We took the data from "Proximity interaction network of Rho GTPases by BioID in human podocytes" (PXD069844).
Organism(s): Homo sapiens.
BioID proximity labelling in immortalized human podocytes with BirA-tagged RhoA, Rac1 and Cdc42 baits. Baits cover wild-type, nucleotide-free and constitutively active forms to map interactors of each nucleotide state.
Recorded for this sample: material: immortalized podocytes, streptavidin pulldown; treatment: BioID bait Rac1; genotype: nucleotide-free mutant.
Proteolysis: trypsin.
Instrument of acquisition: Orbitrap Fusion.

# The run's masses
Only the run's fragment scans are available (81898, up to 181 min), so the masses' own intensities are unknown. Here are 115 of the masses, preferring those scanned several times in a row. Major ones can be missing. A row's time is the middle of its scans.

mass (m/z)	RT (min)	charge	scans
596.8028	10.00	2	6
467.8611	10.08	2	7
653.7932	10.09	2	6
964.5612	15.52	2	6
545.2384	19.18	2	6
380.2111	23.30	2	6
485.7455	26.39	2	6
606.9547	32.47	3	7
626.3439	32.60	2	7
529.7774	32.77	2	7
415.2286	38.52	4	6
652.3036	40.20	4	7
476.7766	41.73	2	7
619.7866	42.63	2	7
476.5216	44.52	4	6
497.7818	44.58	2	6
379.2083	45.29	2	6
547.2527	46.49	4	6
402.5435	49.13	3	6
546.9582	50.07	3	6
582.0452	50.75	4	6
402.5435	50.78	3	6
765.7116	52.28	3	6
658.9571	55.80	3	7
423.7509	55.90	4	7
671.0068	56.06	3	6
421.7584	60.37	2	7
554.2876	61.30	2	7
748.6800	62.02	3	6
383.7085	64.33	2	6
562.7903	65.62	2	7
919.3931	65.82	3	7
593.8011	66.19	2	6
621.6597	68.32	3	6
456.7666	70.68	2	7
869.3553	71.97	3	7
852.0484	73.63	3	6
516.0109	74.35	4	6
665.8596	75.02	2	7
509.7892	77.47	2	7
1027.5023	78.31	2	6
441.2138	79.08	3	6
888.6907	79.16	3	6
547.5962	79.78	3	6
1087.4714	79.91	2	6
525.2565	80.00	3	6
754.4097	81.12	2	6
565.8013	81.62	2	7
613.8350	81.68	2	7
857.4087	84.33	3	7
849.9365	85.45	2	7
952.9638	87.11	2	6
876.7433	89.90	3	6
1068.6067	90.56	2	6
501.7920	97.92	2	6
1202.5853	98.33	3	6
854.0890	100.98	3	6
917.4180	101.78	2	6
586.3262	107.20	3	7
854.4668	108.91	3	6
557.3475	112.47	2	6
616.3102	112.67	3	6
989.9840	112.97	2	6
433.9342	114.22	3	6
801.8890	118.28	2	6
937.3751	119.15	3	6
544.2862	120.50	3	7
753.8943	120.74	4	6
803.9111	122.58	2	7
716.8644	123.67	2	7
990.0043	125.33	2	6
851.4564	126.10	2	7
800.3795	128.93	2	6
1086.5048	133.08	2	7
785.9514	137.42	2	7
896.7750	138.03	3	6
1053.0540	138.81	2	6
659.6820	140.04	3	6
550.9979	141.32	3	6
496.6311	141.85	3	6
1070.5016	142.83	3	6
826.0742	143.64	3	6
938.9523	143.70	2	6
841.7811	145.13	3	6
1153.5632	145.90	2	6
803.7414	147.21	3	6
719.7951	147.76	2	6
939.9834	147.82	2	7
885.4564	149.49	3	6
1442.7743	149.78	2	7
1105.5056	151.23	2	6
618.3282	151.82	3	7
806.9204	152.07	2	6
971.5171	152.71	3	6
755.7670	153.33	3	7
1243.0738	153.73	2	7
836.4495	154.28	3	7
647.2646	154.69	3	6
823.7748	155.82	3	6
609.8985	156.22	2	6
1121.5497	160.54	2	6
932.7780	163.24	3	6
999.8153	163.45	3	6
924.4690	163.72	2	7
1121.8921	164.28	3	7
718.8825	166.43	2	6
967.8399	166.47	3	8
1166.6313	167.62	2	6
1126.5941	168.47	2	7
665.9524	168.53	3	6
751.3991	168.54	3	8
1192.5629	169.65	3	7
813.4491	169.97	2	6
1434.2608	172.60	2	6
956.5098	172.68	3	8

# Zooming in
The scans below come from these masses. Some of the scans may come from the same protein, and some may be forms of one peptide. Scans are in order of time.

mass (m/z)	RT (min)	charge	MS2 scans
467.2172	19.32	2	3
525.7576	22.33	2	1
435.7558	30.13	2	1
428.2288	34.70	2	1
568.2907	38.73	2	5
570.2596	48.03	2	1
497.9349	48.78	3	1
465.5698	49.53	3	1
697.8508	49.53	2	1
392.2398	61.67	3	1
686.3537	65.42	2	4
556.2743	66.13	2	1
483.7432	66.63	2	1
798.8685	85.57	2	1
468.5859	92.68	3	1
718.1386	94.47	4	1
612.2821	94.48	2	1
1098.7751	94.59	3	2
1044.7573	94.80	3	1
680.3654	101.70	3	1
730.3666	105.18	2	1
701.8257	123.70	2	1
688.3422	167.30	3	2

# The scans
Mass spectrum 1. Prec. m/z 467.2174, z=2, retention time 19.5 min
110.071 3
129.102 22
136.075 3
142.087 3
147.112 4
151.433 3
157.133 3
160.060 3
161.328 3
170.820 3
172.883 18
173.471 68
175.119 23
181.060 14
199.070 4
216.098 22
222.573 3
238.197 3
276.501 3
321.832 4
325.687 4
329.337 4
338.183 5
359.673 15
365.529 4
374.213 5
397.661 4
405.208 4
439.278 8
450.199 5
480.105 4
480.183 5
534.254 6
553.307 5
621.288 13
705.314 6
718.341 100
Peak identities: y1 = 175.119, y3 = 405.208, y4 = 534.254, y5 = 621.288, y6 = 718.341, y6^2+ = 359.673, b2 = 216.098, b2-NH3 = 199.070
Sequence: SQPSETER
Est. probability: 99%

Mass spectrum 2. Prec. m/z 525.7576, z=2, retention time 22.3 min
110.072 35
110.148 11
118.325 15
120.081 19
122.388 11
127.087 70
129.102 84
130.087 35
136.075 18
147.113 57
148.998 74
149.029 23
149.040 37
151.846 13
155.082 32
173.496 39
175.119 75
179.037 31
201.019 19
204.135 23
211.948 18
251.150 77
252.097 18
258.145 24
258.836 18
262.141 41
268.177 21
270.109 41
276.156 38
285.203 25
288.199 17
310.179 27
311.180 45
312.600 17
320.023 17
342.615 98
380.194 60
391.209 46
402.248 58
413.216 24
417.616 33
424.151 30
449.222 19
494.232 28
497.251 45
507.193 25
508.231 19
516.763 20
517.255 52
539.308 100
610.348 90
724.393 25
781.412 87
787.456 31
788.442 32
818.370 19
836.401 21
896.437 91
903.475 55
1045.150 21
Peak identities: y1 = 175.119, y2 = 288.199, y3 = 402.248, y4 = 539.308, y5 = 610.348, y6 = 724.393, y7 = 781.412, y7^2+ = 391.209, y8 = 896.437, y9^2+ = 497.251, b2 = 155.082, b3 = 270.109, b3-H2O = 252.097, b5-NH3 = 424.151, a2 = 127.087, precursor-H2O^2+ = 516.763, precursor-NH3^2+ = 517.255, Imm-H = 110.072
Sequence: GPDGNAHNLR
Est. probability: 99%

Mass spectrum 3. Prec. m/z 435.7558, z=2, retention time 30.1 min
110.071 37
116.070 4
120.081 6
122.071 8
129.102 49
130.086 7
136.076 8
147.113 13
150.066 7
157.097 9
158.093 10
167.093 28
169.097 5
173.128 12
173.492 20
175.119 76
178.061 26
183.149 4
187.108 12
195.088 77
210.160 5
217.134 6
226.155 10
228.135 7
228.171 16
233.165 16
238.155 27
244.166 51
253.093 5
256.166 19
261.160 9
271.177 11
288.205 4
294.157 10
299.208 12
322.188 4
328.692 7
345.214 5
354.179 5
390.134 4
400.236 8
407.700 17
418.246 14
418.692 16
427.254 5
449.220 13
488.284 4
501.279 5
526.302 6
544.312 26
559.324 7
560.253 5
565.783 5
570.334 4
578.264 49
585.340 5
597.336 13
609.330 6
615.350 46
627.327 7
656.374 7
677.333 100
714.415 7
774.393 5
Peak identities: y1 = 147.113, y2 = 244.166, y3 = 345.214, y6 = 544.312, y7 = 615.350, y8 = 714.415, b1 = 157.097, b2 = 256.166, b5^2+ = 228.135, b6 = 526.302, y1-NH3 = 130.086, y2-H2O = 226.155, y7-H2O = 597.336, b2-H2O = 238.155, b7-H2O = 609.330, a1 = 129.102, a2 = 228.171, a3 = 299.208
Sequence: [Formyl]-KVAGAATPK
Est. probability: 80%
Other contenders: K[Formyl]VAGAATPK - 10%
The site of the modification is ambiguous.

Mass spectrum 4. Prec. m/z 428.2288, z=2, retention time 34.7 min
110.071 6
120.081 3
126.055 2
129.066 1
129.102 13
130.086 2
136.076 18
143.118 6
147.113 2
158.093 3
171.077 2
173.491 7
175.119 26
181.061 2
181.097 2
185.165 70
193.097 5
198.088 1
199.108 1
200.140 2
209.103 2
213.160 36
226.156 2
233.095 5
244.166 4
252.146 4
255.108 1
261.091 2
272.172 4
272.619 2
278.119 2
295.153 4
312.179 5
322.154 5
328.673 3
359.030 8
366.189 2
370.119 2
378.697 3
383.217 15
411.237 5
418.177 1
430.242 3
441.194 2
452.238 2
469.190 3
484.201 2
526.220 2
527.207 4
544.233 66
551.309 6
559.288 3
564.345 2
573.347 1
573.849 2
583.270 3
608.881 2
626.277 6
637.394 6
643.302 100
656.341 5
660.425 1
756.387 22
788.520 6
Peak identities: y1 = 175.119, y2 = 312.179, y3 = 383.217, y4 = 544.233, y4^2+ = 272.619, y5 = 643.302, y5^2+ = 322.154, y6 = 756.387, y6^2+ = 378.697, b2 = 213.160, y1-NH3 = 158.093, y2-NH3 = 295.153, y3-NH3 = 366.189, y4-H2O = 526.220, y4-NH3 = 527.207, y5-NH3 = 626.277, a2 = 185.165, internal AH = 209.103, internal VC[Carboxymethyl]-CO = 233.095, internal VC[Carboxymethyl] = 261.091, internal C[Carboxymethyl]AH = 370.119, internal VC[Carboxymethyl]AH = 469.190, Imm-H = 110.071
Sequence: VLVC[Carboxymethyl]AHR
Est. probability: 99%

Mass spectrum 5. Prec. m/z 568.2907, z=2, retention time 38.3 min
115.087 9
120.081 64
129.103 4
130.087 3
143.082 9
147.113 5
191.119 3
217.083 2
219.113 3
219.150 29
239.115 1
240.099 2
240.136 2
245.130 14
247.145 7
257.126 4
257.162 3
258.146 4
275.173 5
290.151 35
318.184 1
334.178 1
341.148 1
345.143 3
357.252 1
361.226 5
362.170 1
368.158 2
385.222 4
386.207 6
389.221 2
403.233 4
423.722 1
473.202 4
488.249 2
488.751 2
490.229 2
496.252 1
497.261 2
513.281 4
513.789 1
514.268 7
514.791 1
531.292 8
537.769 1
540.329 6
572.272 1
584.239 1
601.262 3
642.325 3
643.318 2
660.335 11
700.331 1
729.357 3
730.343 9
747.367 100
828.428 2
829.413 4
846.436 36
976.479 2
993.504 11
Peak identities: y1 = 147.113, y2 = 275.173, y3 = 403.233, y4 = 531.292, y5 = 660.335, y6 = 747.367, y7 = 846.436, y7^2+ = 423.722, y8 = 993.504, y8^2+ = 497.261, b2 = 143.082, b3 = 290.151, b4 = 389.221, y1-H2O = 129.103, y1-NH3 = 130.087, y2-H2O = 257.162, y2-NH3 = 258.146, y3-H2O = 385.222, y3-NH3 = 386.207, y4-H2O = 513.281, y4-NH3 = 514.268, y5-H2O = 642.325, y6-H2O = 729.357, y6-NH3 = 730.343, y7-H2O = 828.428, y7-NH3 = 829.413, y8-NH3 = 976.479, y8-H2O^2+ = 488.249, a2 = 115.087, a4 = 361.226, internal AF-CO = 191.119, internal SE = 217.083, internal AF = 219.113, internal FV-CO = 219.150, internal FV = 247.145, internal QQ = 257.126, internal AFV = 318.184, internal FVS = 334.178, internal SEQ = 345.143, internal SEQQ = 473.202, Imm-F = 120.081, y8-H2O^2+ isotope = 488.751
Sequence: AAFVSEQQQK
Est. probability: 99%

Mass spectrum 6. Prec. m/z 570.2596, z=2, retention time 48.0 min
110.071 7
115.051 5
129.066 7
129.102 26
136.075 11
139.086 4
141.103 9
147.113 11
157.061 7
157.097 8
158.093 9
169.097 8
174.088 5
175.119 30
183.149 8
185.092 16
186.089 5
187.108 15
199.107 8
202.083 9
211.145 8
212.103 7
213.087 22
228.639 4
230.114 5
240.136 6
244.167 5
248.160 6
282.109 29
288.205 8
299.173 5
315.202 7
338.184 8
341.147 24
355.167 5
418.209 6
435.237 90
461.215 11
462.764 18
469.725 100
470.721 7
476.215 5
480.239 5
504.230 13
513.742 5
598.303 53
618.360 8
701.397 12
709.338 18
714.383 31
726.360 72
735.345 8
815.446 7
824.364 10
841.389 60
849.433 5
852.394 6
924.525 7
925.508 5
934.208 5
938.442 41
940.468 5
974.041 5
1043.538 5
Peak identities: y1 = 175.119, y2 = 338.184, y3 = 435.237, y4 = 598.303, y5 = 726.360, y6 = 841.389, y7 = 938.442, y7^2+ = 469.725, b2 = 115.051, b3 = 202.083, y1-NH3 = 158.093, y3-NH3 = 418.209, y5-NH3 = 709.338, y5-NH3^2+ = 355.167, y6-NH3 = 824.364, y7-NH3^2+ = 461.215, y8-H2O^2+ = 504.230, a3 = 174.088, internal SP-CO = 157.097, internal SP = 185.092, internal PD = 213.087, internal PDQ = 341.147, Imm-Y = 136.075
Sequence: GGSPDQYPYR
Est. probability: 99%

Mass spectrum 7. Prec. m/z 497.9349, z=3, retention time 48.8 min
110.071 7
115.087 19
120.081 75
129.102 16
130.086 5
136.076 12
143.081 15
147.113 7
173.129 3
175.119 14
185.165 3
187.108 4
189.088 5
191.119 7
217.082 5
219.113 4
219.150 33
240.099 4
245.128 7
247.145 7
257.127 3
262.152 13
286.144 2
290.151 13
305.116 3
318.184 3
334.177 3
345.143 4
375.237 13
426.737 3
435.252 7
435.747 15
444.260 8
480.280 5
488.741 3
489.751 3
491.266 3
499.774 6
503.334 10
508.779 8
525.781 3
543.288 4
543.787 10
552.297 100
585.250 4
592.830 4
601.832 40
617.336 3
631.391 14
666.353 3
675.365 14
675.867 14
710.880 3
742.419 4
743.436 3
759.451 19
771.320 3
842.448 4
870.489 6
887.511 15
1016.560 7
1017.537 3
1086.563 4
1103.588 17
Against scan 5, the neutral mass is about 356.22 Da heavier. The peaks in common include scan 5's b2 and b3. Moved by the same mass: that scan's y1 to 503.334 (y4 here), y2 to 631.391 (y5 here), y3 to 759.451 (y6 here), y4 to 887.511 (y7 here), y5 to 1016.560 (y8 here).
Peak identities: y1 = 175.119, y2 = 262.152, y3 = 375.237, y4 = 503.334, y5 = 631.391, y6 = 759.451, y7 = 887.511, y7^2+ = 444.260, y8 = 1016.560, y8^2+ = 508.779, y9 = 1103.588, y9^2+ = 552.297, y10^2+ = 601.832, y11^2+ = 675.365, y12^2+ = 710.880, b2 = 143.081, b3 = 290.151, y2-NH3 = 245.128, y6-NH3 = 742.419, y7-NH3 = 870.489, y7-H2O^2+ = 435.252, y7-NH3^2+ = 435.747, y8-H2O^2+ = 499.774, y9-NH3 = 1086.563, y9-H2O^2+ = 543.288, y9-NH3^2+ = 543.787, y10-H2O^2+ = 592.830, y11-H2O^2+ = 666.353, a2 = 115.087, internal VS = 187.108, internal SE-CO = 189.088, internal AF-CO = 191.119, internal SE = 217.082, internal AF = 219.113, internal FV-CO = 219.150, internal FV = 247.145, internal QQ = 257.127, internal AFV = 318.184, internal FVS = 334.177, internal SEQ = 345.143, Imm-F = 120.081, y11^2+ isotope = 675.867
Sequence: AAFVSEQQQKLSR
Est. probability: 99%

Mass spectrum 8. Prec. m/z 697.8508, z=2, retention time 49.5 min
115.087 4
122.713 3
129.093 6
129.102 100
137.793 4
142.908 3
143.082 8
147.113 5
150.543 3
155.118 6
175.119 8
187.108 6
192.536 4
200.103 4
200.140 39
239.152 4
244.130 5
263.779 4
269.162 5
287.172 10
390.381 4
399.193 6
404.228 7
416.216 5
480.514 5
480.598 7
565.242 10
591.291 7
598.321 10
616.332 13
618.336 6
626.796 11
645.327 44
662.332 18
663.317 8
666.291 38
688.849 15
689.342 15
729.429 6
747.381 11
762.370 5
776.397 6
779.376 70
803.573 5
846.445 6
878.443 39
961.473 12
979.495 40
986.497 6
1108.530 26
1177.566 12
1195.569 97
Peak identities: y1 = 175.119, y4 = 404.228, y5 = 565.242, y6 = 666.291, y7 = 779.376, y8 = 878.443, y9 = 979.495, y10 = 1108.530, y11 = 1195.569, y12^2+ = 662.332, b2 = 200.140, b3 = 287.172, b4 = 416.216, b6 = 616.332, y9-H2O = 961.473, y11-H2O = 1177.566, b3-H2O = 269.162, b4-NH3 = 399.193, b6-H2O = 598.321, precursor-H2O^2+ = 688.849, precursor-NH3^2+ = 689.342
Sequence: AKSETVLTC[Carboxymethyl]ATGR
Est. probability: 99%

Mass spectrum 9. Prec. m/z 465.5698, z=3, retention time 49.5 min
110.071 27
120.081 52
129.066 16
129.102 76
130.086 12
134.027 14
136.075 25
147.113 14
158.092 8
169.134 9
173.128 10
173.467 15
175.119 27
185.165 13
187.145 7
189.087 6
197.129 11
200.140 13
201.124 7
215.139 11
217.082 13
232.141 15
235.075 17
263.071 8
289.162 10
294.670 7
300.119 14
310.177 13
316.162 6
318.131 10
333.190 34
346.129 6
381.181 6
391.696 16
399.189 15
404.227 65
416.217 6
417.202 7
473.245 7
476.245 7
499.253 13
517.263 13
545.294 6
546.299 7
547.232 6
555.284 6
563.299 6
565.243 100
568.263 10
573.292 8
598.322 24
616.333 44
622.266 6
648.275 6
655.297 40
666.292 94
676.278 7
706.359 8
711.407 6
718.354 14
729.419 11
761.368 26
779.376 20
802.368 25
Same neutral mass as scan 8, in a different charge state and at about the same time. Recurring here: scan 8's b2, b4, b6, y1, y4, y5, y6 and y7.
Peak identities: y1 = 175.119, y2 = 232.141, y3 = 333.190, y4 = 404.227, y5 = 565.243, y6 = 666.292, y7 = 779.376, b2 = 200.140, b4 = 416.217, b5 = 517.263, b6 = 616.333, b7 = 729.419, y1-NH3 = 158.092, y3-NH3 = 316.162, y5-H2O = 547.232, y6-H2O = 648.275, y7-H2O = 761.368, b4-NH3 = 399.189, b5-H2O = 499.253, b6-H2O = 598.322, b7-H2O = 711.407, internal TV-CO = 173.128, internal LT-CO = 187.145, internal SE-CO = 189.087, internal LT-H2O = 197.129, internal TV = 201.124, internal LT = 215.139, internal SE = 217.082, internal TC[Carboxymethyl]-CO = 235.075, internal TC[Carboxymethyl] = 263.071, internal SET-H2O = 300.119, internal SET = 318.131, internal SETV = 417.202
Sequence: AKSETVLTC[Carboxymethyl]ATGR
Est. probability: 99%

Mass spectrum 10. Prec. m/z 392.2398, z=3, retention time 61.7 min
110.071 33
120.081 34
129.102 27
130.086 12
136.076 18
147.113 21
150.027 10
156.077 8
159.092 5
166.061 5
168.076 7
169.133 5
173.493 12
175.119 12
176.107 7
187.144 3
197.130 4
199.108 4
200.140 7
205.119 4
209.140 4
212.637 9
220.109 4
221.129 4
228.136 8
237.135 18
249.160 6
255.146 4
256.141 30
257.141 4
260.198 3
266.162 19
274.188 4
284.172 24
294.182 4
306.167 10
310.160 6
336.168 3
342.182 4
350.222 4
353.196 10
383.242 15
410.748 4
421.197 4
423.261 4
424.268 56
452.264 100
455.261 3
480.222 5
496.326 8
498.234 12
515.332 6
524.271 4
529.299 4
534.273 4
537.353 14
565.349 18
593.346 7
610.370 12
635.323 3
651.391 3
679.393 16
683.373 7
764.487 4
Peak identities: y1 = 147.113, y2 = 284.172, y3 = 383.242, y4 = 496.326, y5 = 610.370, b2 = 256.141, b3 = 353.196, b4 = 452.264, b5 = 565.349, b6 = 679.393, y1-H2O = 129.102, y1-NH3 = 130.086, y2-H2O = 266.162, y5-NH3 = 593.346, b3-NH3 = 336.168, a4 = 424.268, a5 = 537.353, internal PV-CO = 169.133, internal PV = 197.130, internal IN-CO = 200.140, internal VH-CO = 209.140, internal IN = 228.136, internal VH = 237.135, internal IVH = 350.222, Imm-H = 110.071
Sequence: [Formyl]-ARPVINIVHK
Est. probability: 85%
Other contenders: something else - 15%

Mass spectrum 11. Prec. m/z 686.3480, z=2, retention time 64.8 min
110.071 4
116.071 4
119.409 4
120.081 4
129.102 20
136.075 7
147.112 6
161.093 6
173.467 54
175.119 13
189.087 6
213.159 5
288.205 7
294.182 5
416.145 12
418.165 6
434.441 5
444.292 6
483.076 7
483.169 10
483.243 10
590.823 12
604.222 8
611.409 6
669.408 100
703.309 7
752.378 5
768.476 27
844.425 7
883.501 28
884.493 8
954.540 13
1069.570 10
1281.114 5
Peak identities: y1 = 175.119, y2 = 288.205, y4 = 444.292, y6 = 669.408, y7 = 768.476, y8 = 883.501, y9 = 954.540, y10 = 1069.570, b2 = 189.087, b4 = 418.165, b6 = 604.222, a2 = 161.093, internal VI = 213.159, internal NDAD = 416.145
Sequence: STNDADVPQGVIR
Est. probability: 99%

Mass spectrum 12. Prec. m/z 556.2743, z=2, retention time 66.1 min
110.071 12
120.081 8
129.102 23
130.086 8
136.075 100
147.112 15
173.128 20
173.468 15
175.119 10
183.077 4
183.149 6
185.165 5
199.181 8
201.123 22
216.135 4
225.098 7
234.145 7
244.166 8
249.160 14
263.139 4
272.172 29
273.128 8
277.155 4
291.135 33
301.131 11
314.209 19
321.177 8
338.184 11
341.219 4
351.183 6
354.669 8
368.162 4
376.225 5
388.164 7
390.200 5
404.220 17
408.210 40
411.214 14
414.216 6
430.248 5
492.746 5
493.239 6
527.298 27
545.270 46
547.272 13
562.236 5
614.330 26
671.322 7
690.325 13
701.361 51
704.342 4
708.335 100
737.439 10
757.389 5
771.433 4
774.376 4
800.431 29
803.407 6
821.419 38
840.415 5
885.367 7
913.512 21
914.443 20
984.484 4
Peak identities: y1 = 147.112, y2 = 234.145, y3 = 321.177, y4 = 408.210, y5 = 545.270, y6 = 708.335, y6^2+ = 354.669, y7 = 821.419, y7^2+ = 411.214, y8 = 984.484, y8^2+ = 492.746, b2 = 291.135, b3 = 404.220, b5 = 704.342, y1-H2O = 129.102, y1-NH3 = 130.086, y2-H2O = 216.135, y4-H2O = 390.200, y6-H2O = 690.325, y7-H2O = 803.407, b2-H2O = 273.128, a2 = 263.139, a3 = 376.225, precursor-H2O^2+ = 547.272, internal HS = 225.098, internal YI-CO = 249.160, internal YI = 277.155, internal YH = 301.131, internal YHS = 388.164, internal IYH = 414.216, Imm-H = 110.071, Imm-Y = 136.075
Sequence: [Formyl]-VYIYHSSSK
Est. probability: 85%
Other contenders: something else - 15%

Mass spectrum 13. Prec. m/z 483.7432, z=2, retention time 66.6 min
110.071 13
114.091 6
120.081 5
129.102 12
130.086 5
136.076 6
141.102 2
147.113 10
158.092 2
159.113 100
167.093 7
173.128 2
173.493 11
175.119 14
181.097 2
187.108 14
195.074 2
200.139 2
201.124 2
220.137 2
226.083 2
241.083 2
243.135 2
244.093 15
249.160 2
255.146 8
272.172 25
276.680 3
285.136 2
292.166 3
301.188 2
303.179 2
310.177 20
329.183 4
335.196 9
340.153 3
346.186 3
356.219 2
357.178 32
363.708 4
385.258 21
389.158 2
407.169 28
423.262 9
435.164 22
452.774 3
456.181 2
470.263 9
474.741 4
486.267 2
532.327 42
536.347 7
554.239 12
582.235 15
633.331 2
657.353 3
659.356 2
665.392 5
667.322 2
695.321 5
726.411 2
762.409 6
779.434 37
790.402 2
Peak identities: y1 = 175.119, y2 = 272.172, y3 = 385.258, y4 = 532.327, y5^2+ = 335.196, y6 = 726.411, y6^2+ = 363.708, b2 = 241.083, b4 = 435.164, b5 = 582.235, b6 = 695.321, y1-NH3 = 158.092, y2-NH3 = 255.146, a4 = 407.169, a5 = 554.239, a6 = 667.322, precursor-H2O^2+ = 474.741, Imm-H = 110.071, Imm-F = 120.081
Sequence: [Gln->pyro-Glu]-QEGHFLPR
Est. probability: 99%
Probable second peptide in the scan: SVNELIYK [z=2] - y1 = 147.113, b2 = 187.108, y2 = 310.177, y3 = 423.262, y4 = 536.347, y5 = 665.392, y6 = 779.434

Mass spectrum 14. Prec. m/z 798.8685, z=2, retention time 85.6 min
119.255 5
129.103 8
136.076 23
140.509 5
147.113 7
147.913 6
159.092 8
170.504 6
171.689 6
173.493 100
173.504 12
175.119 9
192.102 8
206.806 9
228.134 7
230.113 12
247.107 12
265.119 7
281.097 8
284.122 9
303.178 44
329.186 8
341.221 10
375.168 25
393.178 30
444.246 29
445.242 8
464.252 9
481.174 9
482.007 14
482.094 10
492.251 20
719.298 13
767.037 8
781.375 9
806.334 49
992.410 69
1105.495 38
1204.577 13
Peak identities: y1 = 175.119, y2 = 303.178, y6 = 719.298, y7 = 806.334, y8 = 992.410, y9 = 1105.495, y10 = 1204.577, b2 = 265.119, b3 = 393.178, b4 = 492.251, b2-H2O = 247.107, b3-H2O = 375.168, a4 = 464.252, internal QV = 228.134, internal TQ = 230.113, internal TQV = 329.186, internal QVL = 341.221, Imm-Y = 136.076, Imm-W = 159.092
Sequence: YTQVLWSGS[Formyl]EDQR
Est. probability: 85%
Other contenders: something else - 15%

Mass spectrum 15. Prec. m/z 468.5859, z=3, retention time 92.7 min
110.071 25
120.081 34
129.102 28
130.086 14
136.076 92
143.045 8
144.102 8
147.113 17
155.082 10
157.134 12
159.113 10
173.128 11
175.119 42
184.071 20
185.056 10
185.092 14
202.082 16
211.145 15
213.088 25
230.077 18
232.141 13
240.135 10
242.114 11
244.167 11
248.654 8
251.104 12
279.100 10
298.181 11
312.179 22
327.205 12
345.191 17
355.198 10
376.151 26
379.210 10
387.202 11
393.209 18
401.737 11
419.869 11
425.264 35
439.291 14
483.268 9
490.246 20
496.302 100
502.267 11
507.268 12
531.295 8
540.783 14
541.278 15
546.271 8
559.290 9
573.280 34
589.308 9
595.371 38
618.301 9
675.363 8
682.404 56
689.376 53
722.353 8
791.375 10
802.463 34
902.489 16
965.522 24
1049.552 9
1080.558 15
Peak identities: y1 = 175.119, y2 = 312.179, y3 = 425.264, y4 = 496.302, y4^2+ = 248.654, y5 = 595.371, y6 = 682.404, y8 = 902.489, y9 = 1049.552, b2 = 155.082, b3 = 242.114, b4 = 355.198, b5 = 502.267, b6 = 559.290, b7 = 722.353, b6-H2O = 541.278, b8-H2O = 791.375, a4 = 327.205, a6 = 531.295, internal YS = 251.104, Imm-H = 110.071, Imm-F = 120.081, Imm-Y = 136.076
Sequence: PGSLFGYSVALHR
Est. probability: 99%

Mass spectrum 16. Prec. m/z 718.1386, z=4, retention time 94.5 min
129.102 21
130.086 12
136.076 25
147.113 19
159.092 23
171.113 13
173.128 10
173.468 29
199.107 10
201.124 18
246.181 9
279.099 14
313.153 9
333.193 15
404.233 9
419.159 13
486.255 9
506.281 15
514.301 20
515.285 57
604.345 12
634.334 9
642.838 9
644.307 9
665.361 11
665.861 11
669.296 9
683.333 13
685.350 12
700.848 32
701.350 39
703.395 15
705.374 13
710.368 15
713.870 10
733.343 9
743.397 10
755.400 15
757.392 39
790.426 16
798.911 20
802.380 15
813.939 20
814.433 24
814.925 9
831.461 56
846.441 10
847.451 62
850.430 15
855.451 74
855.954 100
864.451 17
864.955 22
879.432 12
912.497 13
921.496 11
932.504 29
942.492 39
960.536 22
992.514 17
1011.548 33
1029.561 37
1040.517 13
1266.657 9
Peak identities: y1 = 147.113, y2 = 246.181, y6 = 703.395, y9 = 932.504, y10 = 1029.561, y10^2+ = 515.285, b2 = 201.124, b9 = 831.461, b14^2+ = 700.848, b15^2+ = 757.392, b16^2+ = 813.939, b17^2+ = 864.451, y1-H2O = 129.102, y1-NH3 = 130.086, y10-H2O = 1011.548, y10-H2O^2+ = 506.281, b8-H2O = 685.350, b9-NH3 = 814.433, b13-H2O^2+ = 634.334, b17-H2O^2+ = 855.451, b17-NH3^2+ = 855.954, b18-NH3^2+ = 912.497, a2 = 173.128, precursor-NH3^4+ = 713.870, internal PT-CO = 171.113, internal PT = 199.107, Imm-Y = 136.076, b14^2+ isotope = 701.350, b17^2+ isotope = 864.955
Sequence: ISGSVTSAKPGYHDIITIPTGATNIEVK
Est. probability: 90%

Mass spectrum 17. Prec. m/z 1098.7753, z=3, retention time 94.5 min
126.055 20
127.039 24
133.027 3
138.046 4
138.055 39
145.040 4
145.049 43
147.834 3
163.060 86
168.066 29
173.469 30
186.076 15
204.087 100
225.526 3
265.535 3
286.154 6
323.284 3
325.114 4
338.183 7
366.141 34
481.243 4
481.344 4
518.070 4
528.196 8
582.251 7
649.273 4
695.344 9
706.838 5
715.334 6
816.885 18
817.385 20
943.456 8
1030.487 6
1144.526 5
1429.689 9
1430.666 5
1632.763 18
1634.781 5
Peak identities: y2 = 338.183, y4 = 582.251, y5 = 695.344, y7 = 943.456, y8 = 1030.487, y9 = 1144.526, b2 = 286.154, ox HexNAc fragment = 138.055, ox HexNAc-2H2O = 168.066, ox HexNAc-H2O = 186.076, ox HexNAc = 204.087, ox HexHexNAc = 366.141, ox Hex2HexNAc = 528.196, Y0^2+ = 715.334, Y1^2+ = 816.885, Y0 = 1429.689, Y1 = 1632.763, Y1^2+ isotope = 817.385
Sequence: VWN[Glycan:HexNAc2Hex9]STFIEDYR
Est. probability: 90%

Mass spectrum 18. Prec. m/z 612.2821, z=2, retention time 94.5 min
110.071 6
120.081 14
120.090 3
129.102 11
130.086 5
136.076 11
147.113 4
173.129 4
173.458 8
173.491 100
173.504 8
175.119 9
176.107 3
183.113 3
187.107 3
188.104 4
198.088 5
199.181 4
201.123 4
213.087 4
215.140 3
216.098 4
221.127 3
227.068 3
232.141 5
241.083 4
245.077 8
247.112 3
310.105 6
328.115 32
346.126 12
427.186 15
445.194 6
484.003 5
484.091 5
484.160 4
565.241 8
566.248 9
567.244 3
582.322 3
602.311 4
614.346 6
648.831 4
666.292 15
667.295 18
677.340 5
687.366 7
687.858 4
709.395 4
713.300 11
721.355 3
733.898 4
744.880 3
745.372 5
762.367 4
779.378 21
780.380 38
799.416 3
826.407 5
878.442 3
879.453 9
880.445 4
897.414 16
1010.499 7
Relative to scan 8, the neutral mass is about 171.14 Da lighter. The peaks in common include that scan's y1, y5, y6, y7 and y8. Moved by the same mass: that scan's b4 to 245.077 (b2 here), b6 to 445.194 (b4 here).
Peak identities: y1 = 175.119, y2 = 232.141, y5 = 565.241, y6 = 666.292, y7 = 779.378, y8 = 878.442, b2 = 245.077, b3 = 346.126, b4 = 445.194, b2-H2O = 227.068, b3-H2O = 328.115, b4-H2O = 427.186
Sequence: [Formyl]-SETVLTC[Carboxymethyl]ATGR
Est. probability: 75%
Other contenders: S[Formyl]ETVLTC[Carboxymethyl]ATGR - 15%
The site of the modification is ambiguous.

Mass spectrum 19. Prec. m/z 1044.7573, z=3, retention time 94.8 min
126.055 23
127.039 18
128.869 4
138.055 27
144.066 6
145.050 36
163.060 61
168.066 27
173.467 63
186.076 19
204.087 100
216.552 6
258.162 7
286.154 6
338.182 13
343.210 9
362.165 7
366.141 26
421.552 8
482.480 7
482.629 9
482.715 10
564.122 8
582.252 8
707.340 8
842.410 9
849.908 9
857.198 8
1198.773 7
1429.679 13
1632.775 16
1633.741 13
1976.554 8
Peak identities: y2 = 338.182, y4 = 582.252, y6 = 842.410, b2 = 286.154, a2 = 258.162, ox HexNAc fragment = 138.055, ox HexNAc fragment = 144.066, ox HexNAc-2H2O = 168.066, ox HexNAc-H2O = 186.076, ox HexNAc = 204.087, ox HexHexNAc = 366.141, Y0 = 1429.679, Y1 = 1632.775
Sequence: VWN[Glycan:HexNAc2Hex8]STFIEDYR
Est. probability: 90%

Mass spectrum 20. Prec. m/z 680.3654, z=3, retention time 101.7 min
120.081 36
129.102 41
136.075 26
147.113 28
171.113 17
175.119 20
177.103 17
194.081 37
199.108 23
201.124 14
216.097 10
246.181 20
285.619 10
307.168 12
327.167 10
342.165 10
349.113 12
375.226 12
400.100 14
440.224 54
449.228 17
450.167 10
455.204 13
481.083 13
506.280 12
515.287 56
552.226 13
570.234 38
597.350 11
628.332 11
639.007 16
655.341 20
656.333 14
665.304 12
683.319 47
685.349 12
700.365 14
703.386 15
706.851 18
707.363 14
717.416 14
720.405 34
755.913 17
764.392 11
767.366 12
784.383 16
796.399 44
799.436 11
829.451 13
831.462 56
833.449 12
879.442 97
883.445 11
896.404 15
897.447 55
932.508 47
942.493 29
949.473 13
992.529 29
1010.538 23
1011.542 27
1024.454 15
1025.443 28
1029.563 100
Compared with scan 16, this peptide measures about 830.45 Da lighter. Shared peaks include scan 16's y1, y2, y9, y10 and y10^2+. Shifted by that mass, divided by the ion's charge: scan 16's b14^2+ to 285.619 (b5^2+ here), b15^2+ to 342.165 (b6^2+ here), b17^2+ to 449.228 (b8^2+ here).
Peak identities: y1 = 147.113, y2 = 246.181, y3 = 375.226, y8 = 831.462, y9 = 932.508, y10 = 1029.563, y10^2+ = 515.287, b4 = 455.204, b5 = 570.234, b5^2+ = 285.619, b6 = 683.319, b6^2+ = 342.165, b7 = 796.399, b8 = 897.447, b8^2+ = 449.228, b9 = 1010.538, y1-H2O = 129.102, y10-H2O = 1011.542, y10-H2O^2+ = 506.280, b5-H2O = 552.226, b6-H2O = 665.304, b8-H2O = 879.442, b8-H2O^2+ = 440.224, b9-H2O = 992.529, internal PT-CO = 171.113, internal PT = 199.108, internal TN = 216.097, internal PTGA = 327.167, Imm-Y = 136.075
Sequence: PGYHDIITIPTGATNIEVK
Est. probability: 99%

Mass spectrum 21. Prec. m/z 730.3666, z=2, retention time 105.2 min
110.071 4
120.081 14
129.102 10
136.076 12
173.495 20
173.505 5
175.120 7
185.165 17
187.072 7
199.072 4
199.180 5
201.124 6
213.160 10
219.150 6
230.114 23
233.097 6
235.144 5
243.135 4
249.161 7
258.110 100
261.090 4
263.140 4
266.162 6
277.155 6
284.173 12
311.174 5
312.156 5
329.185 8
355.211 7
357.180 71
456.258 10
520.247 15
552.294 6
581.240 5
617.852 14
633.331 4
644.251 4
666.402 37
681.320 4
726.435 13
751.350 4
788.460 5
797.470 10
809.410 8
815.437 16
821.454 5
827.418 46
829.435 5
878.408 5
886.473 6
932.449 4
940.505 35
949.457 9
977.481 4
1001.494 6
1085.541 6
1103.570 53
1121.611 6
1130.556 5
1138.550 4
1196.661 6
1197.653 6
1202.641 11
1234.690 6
Peak identities: y2 = 284.173, y3 = 355.211, y4 = 456.258, y6 = 666.402, y7 = 827.418, y8 = 940.505, y9 = 1103.570, y9^2+ = 552.294, y10 = 1202.641, b2 = 187.072, b3 = 258.110, b4 = 357.180, b5 = 520.247, b6 = 633.331, y1-H2O = 129.102, y2-H2O = 266.162, y7-H2O = 809.410, y9-H2O = 1085.541, a3 = 230.114, a4 = 329.185, internal VY-CO = 235.144, internal YL-CO = 249.161, internal VY = 263.140, internal YL = 277.155, Imm-H = 110.071, Imm-Y = 136.076
Sequence: [Formyl]-TGAVYLC[Carboxymethyl]PLTAHK
Est. probability: 85%
Other contenders: something else - 15%

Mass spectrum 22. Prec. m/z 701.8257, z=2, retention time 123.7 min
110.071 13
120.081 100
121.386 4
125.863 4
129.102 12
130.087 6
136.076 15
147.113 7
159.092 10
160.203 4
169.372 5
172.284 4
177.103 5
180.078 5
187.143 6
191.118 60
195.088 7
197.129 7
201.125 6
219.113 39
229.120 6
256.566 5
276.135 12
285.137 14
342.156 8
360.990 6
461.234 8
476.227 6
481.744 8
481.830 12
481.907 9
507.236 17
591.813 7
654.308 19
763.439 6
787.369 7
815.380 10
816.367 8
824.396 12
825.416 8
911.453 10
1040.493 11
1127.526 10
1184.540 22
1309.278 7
Peak identities: y4 = 507.236, y5 = 654.308, y8 = 911.453, y9 = 1040.493, y10 = 1127.526, y11 = 1184.540, b2 = 219.113, b3 = 276.135, a2 = 191.118, internal HG = 195.088, internal FH = 285.137, internal FHG = 342.156, Imm-H = 110.071, Imm-F = 120.081
Sequence: FAGSESAVFHGFF
Est. probability: 99%

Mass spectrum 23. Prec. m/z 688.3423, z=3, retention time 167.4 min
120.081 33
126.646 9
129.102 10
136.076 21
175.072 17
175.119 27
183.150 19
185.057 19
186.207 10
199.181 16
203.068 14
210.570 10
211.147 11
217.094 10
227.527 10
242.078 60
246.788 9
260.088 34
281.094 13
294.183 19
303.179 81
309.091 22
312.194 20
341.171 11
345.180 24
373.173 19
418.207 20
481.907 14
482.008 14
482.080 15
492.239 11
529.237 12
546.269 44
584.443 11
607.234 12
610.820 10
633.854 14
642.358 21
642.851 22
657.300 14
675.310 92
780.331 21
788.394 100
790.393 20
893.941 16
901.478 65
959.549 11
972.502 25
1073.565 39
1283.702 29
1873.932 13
Peak identities: y1 = 175.119, y2 = 303.179, y3 = 418.207, y4 = 546.269, y5 = 675.310, y6 = 788.394, y7 = 901.478, y9 = 1073.565, y11 = 1283.702, y11^2+ = 642.358, b2 = 203.068, b3 = 260.088, b4 = 373.173, b7 = 780.331, y4-NH3 = 529.237, y5-H2O = 657.300, b2-H2O = 185.057, b3-H2O = 242.078, a2 = 175.072, a4 = 345.180, internal PL-CO = 183.150, internal PL = 211.147, internal PLT-H2O = 294.183, internal FC[Carboxymethyl] = 309.091, internal PLT = 312.194, Imm-F = 120.081
Sequence: DSGLFC[Carboxymethyl]VPLTALLEQDQR
Est. probability: 99%

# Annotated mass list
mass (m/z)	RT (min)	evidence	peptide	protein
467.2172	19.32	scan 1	SQPSETER	ITGA3
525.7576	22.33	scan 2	GPDGNAHNLR	PARD3B
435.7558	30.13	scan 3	[Formyl]-KVAGAATPK (site uncertain)	H1-3
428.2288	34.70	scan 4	VLVC[Carboxymethyl]AHR	ITGA3
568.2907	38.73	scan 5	AAFVSEQQQK	ITGA3
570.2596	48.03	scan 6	GGSPDQYPYR	PARD3B
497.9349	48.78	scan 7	AAFVSEQQQKLSR	ITGA3
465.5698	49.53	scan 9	AKSETVLTC[Carboxymethyl]ATGR	ITGA3
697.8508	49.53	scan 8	AKSETVLTC[Carboxymethyl]ATGR	ITGA3
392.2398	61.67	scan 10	[Formyl]-ARPVINIVHK	ITGA3
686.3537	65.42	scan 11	STNDADVPQGVIR	ARHGAP18
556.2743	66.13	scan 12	[Formyl]-VYIYHSSSK	ITGA3
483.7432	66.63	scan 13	[Gln->pyro-Glu]-QEGHFLPR	PARD3B
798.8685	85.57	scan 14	YTQVLWSGS[Formyl]EDQR	ITGA3
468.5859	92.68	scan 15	PGSLFGYSVALHR	ITGA3
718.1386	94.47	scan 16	ISGSVTSAKPGYHDIITIPTGATNIEVK	ADAMTS1
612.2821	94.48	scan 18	[Formyl]-SETVLTC[Carboxymethyl]ATGR (site uncertain)	ITGA3
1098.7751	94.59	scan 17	VWN[Glycan:HexNAc2Hex9]STFIEDYR	ITGA3
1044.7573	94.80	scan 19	VWN[Glycan:HexNAc2Hex8]STFIEDYR	ITGA3
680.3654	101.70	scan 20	PGYHDIITIPTGATNIEVK	ADAMTS1
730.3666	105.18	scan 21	[Formyl]-TGAVYLC[Carboxymethyl]PLTAHK	ITGA3
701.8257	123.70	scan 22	FAGSESAVFHGFF	ITGA3
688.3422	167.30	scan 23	DSGLFC[Carboxymethyl]VPLTALLEQDQR	ARHGAP18

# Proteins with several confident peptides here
- Scans 1, 4, 5, 7, 8, 9, 10, 12, 14, 15, 17, 18, 19, 21 and 22: 13 peptides of Integrin alpha-3 (ITGA3, P26006). These scans cover residues 48-60, 88-100, 137-156, 399-407, 462-471, 531-543, 629-641, 896-908, 933-943 and 1039-1046 of its 1051 residues.
- Scans 2, 6 and 13: 3 peptides of Partitioning defective 3 homolog B (PARD3B, Q8TEW8). These scans cover residues 469-476, 1065-1074 and 1182-1191 of its 1205 residues.
- Scans 11 and 23: 2 peptides of Rho GTPase-activating protein 18 (ARHGAP18, Q8N392). These scans cover residues 318-335 and 568-580 of its 663 residues.
- Scans 16 and 20: 2 peptides of A disintegrin and metalloproteinase with thrombospondin motifs 1 (ADAMTS1, Q9UHI8). These scans cover residues 727-754 of its 967 residues.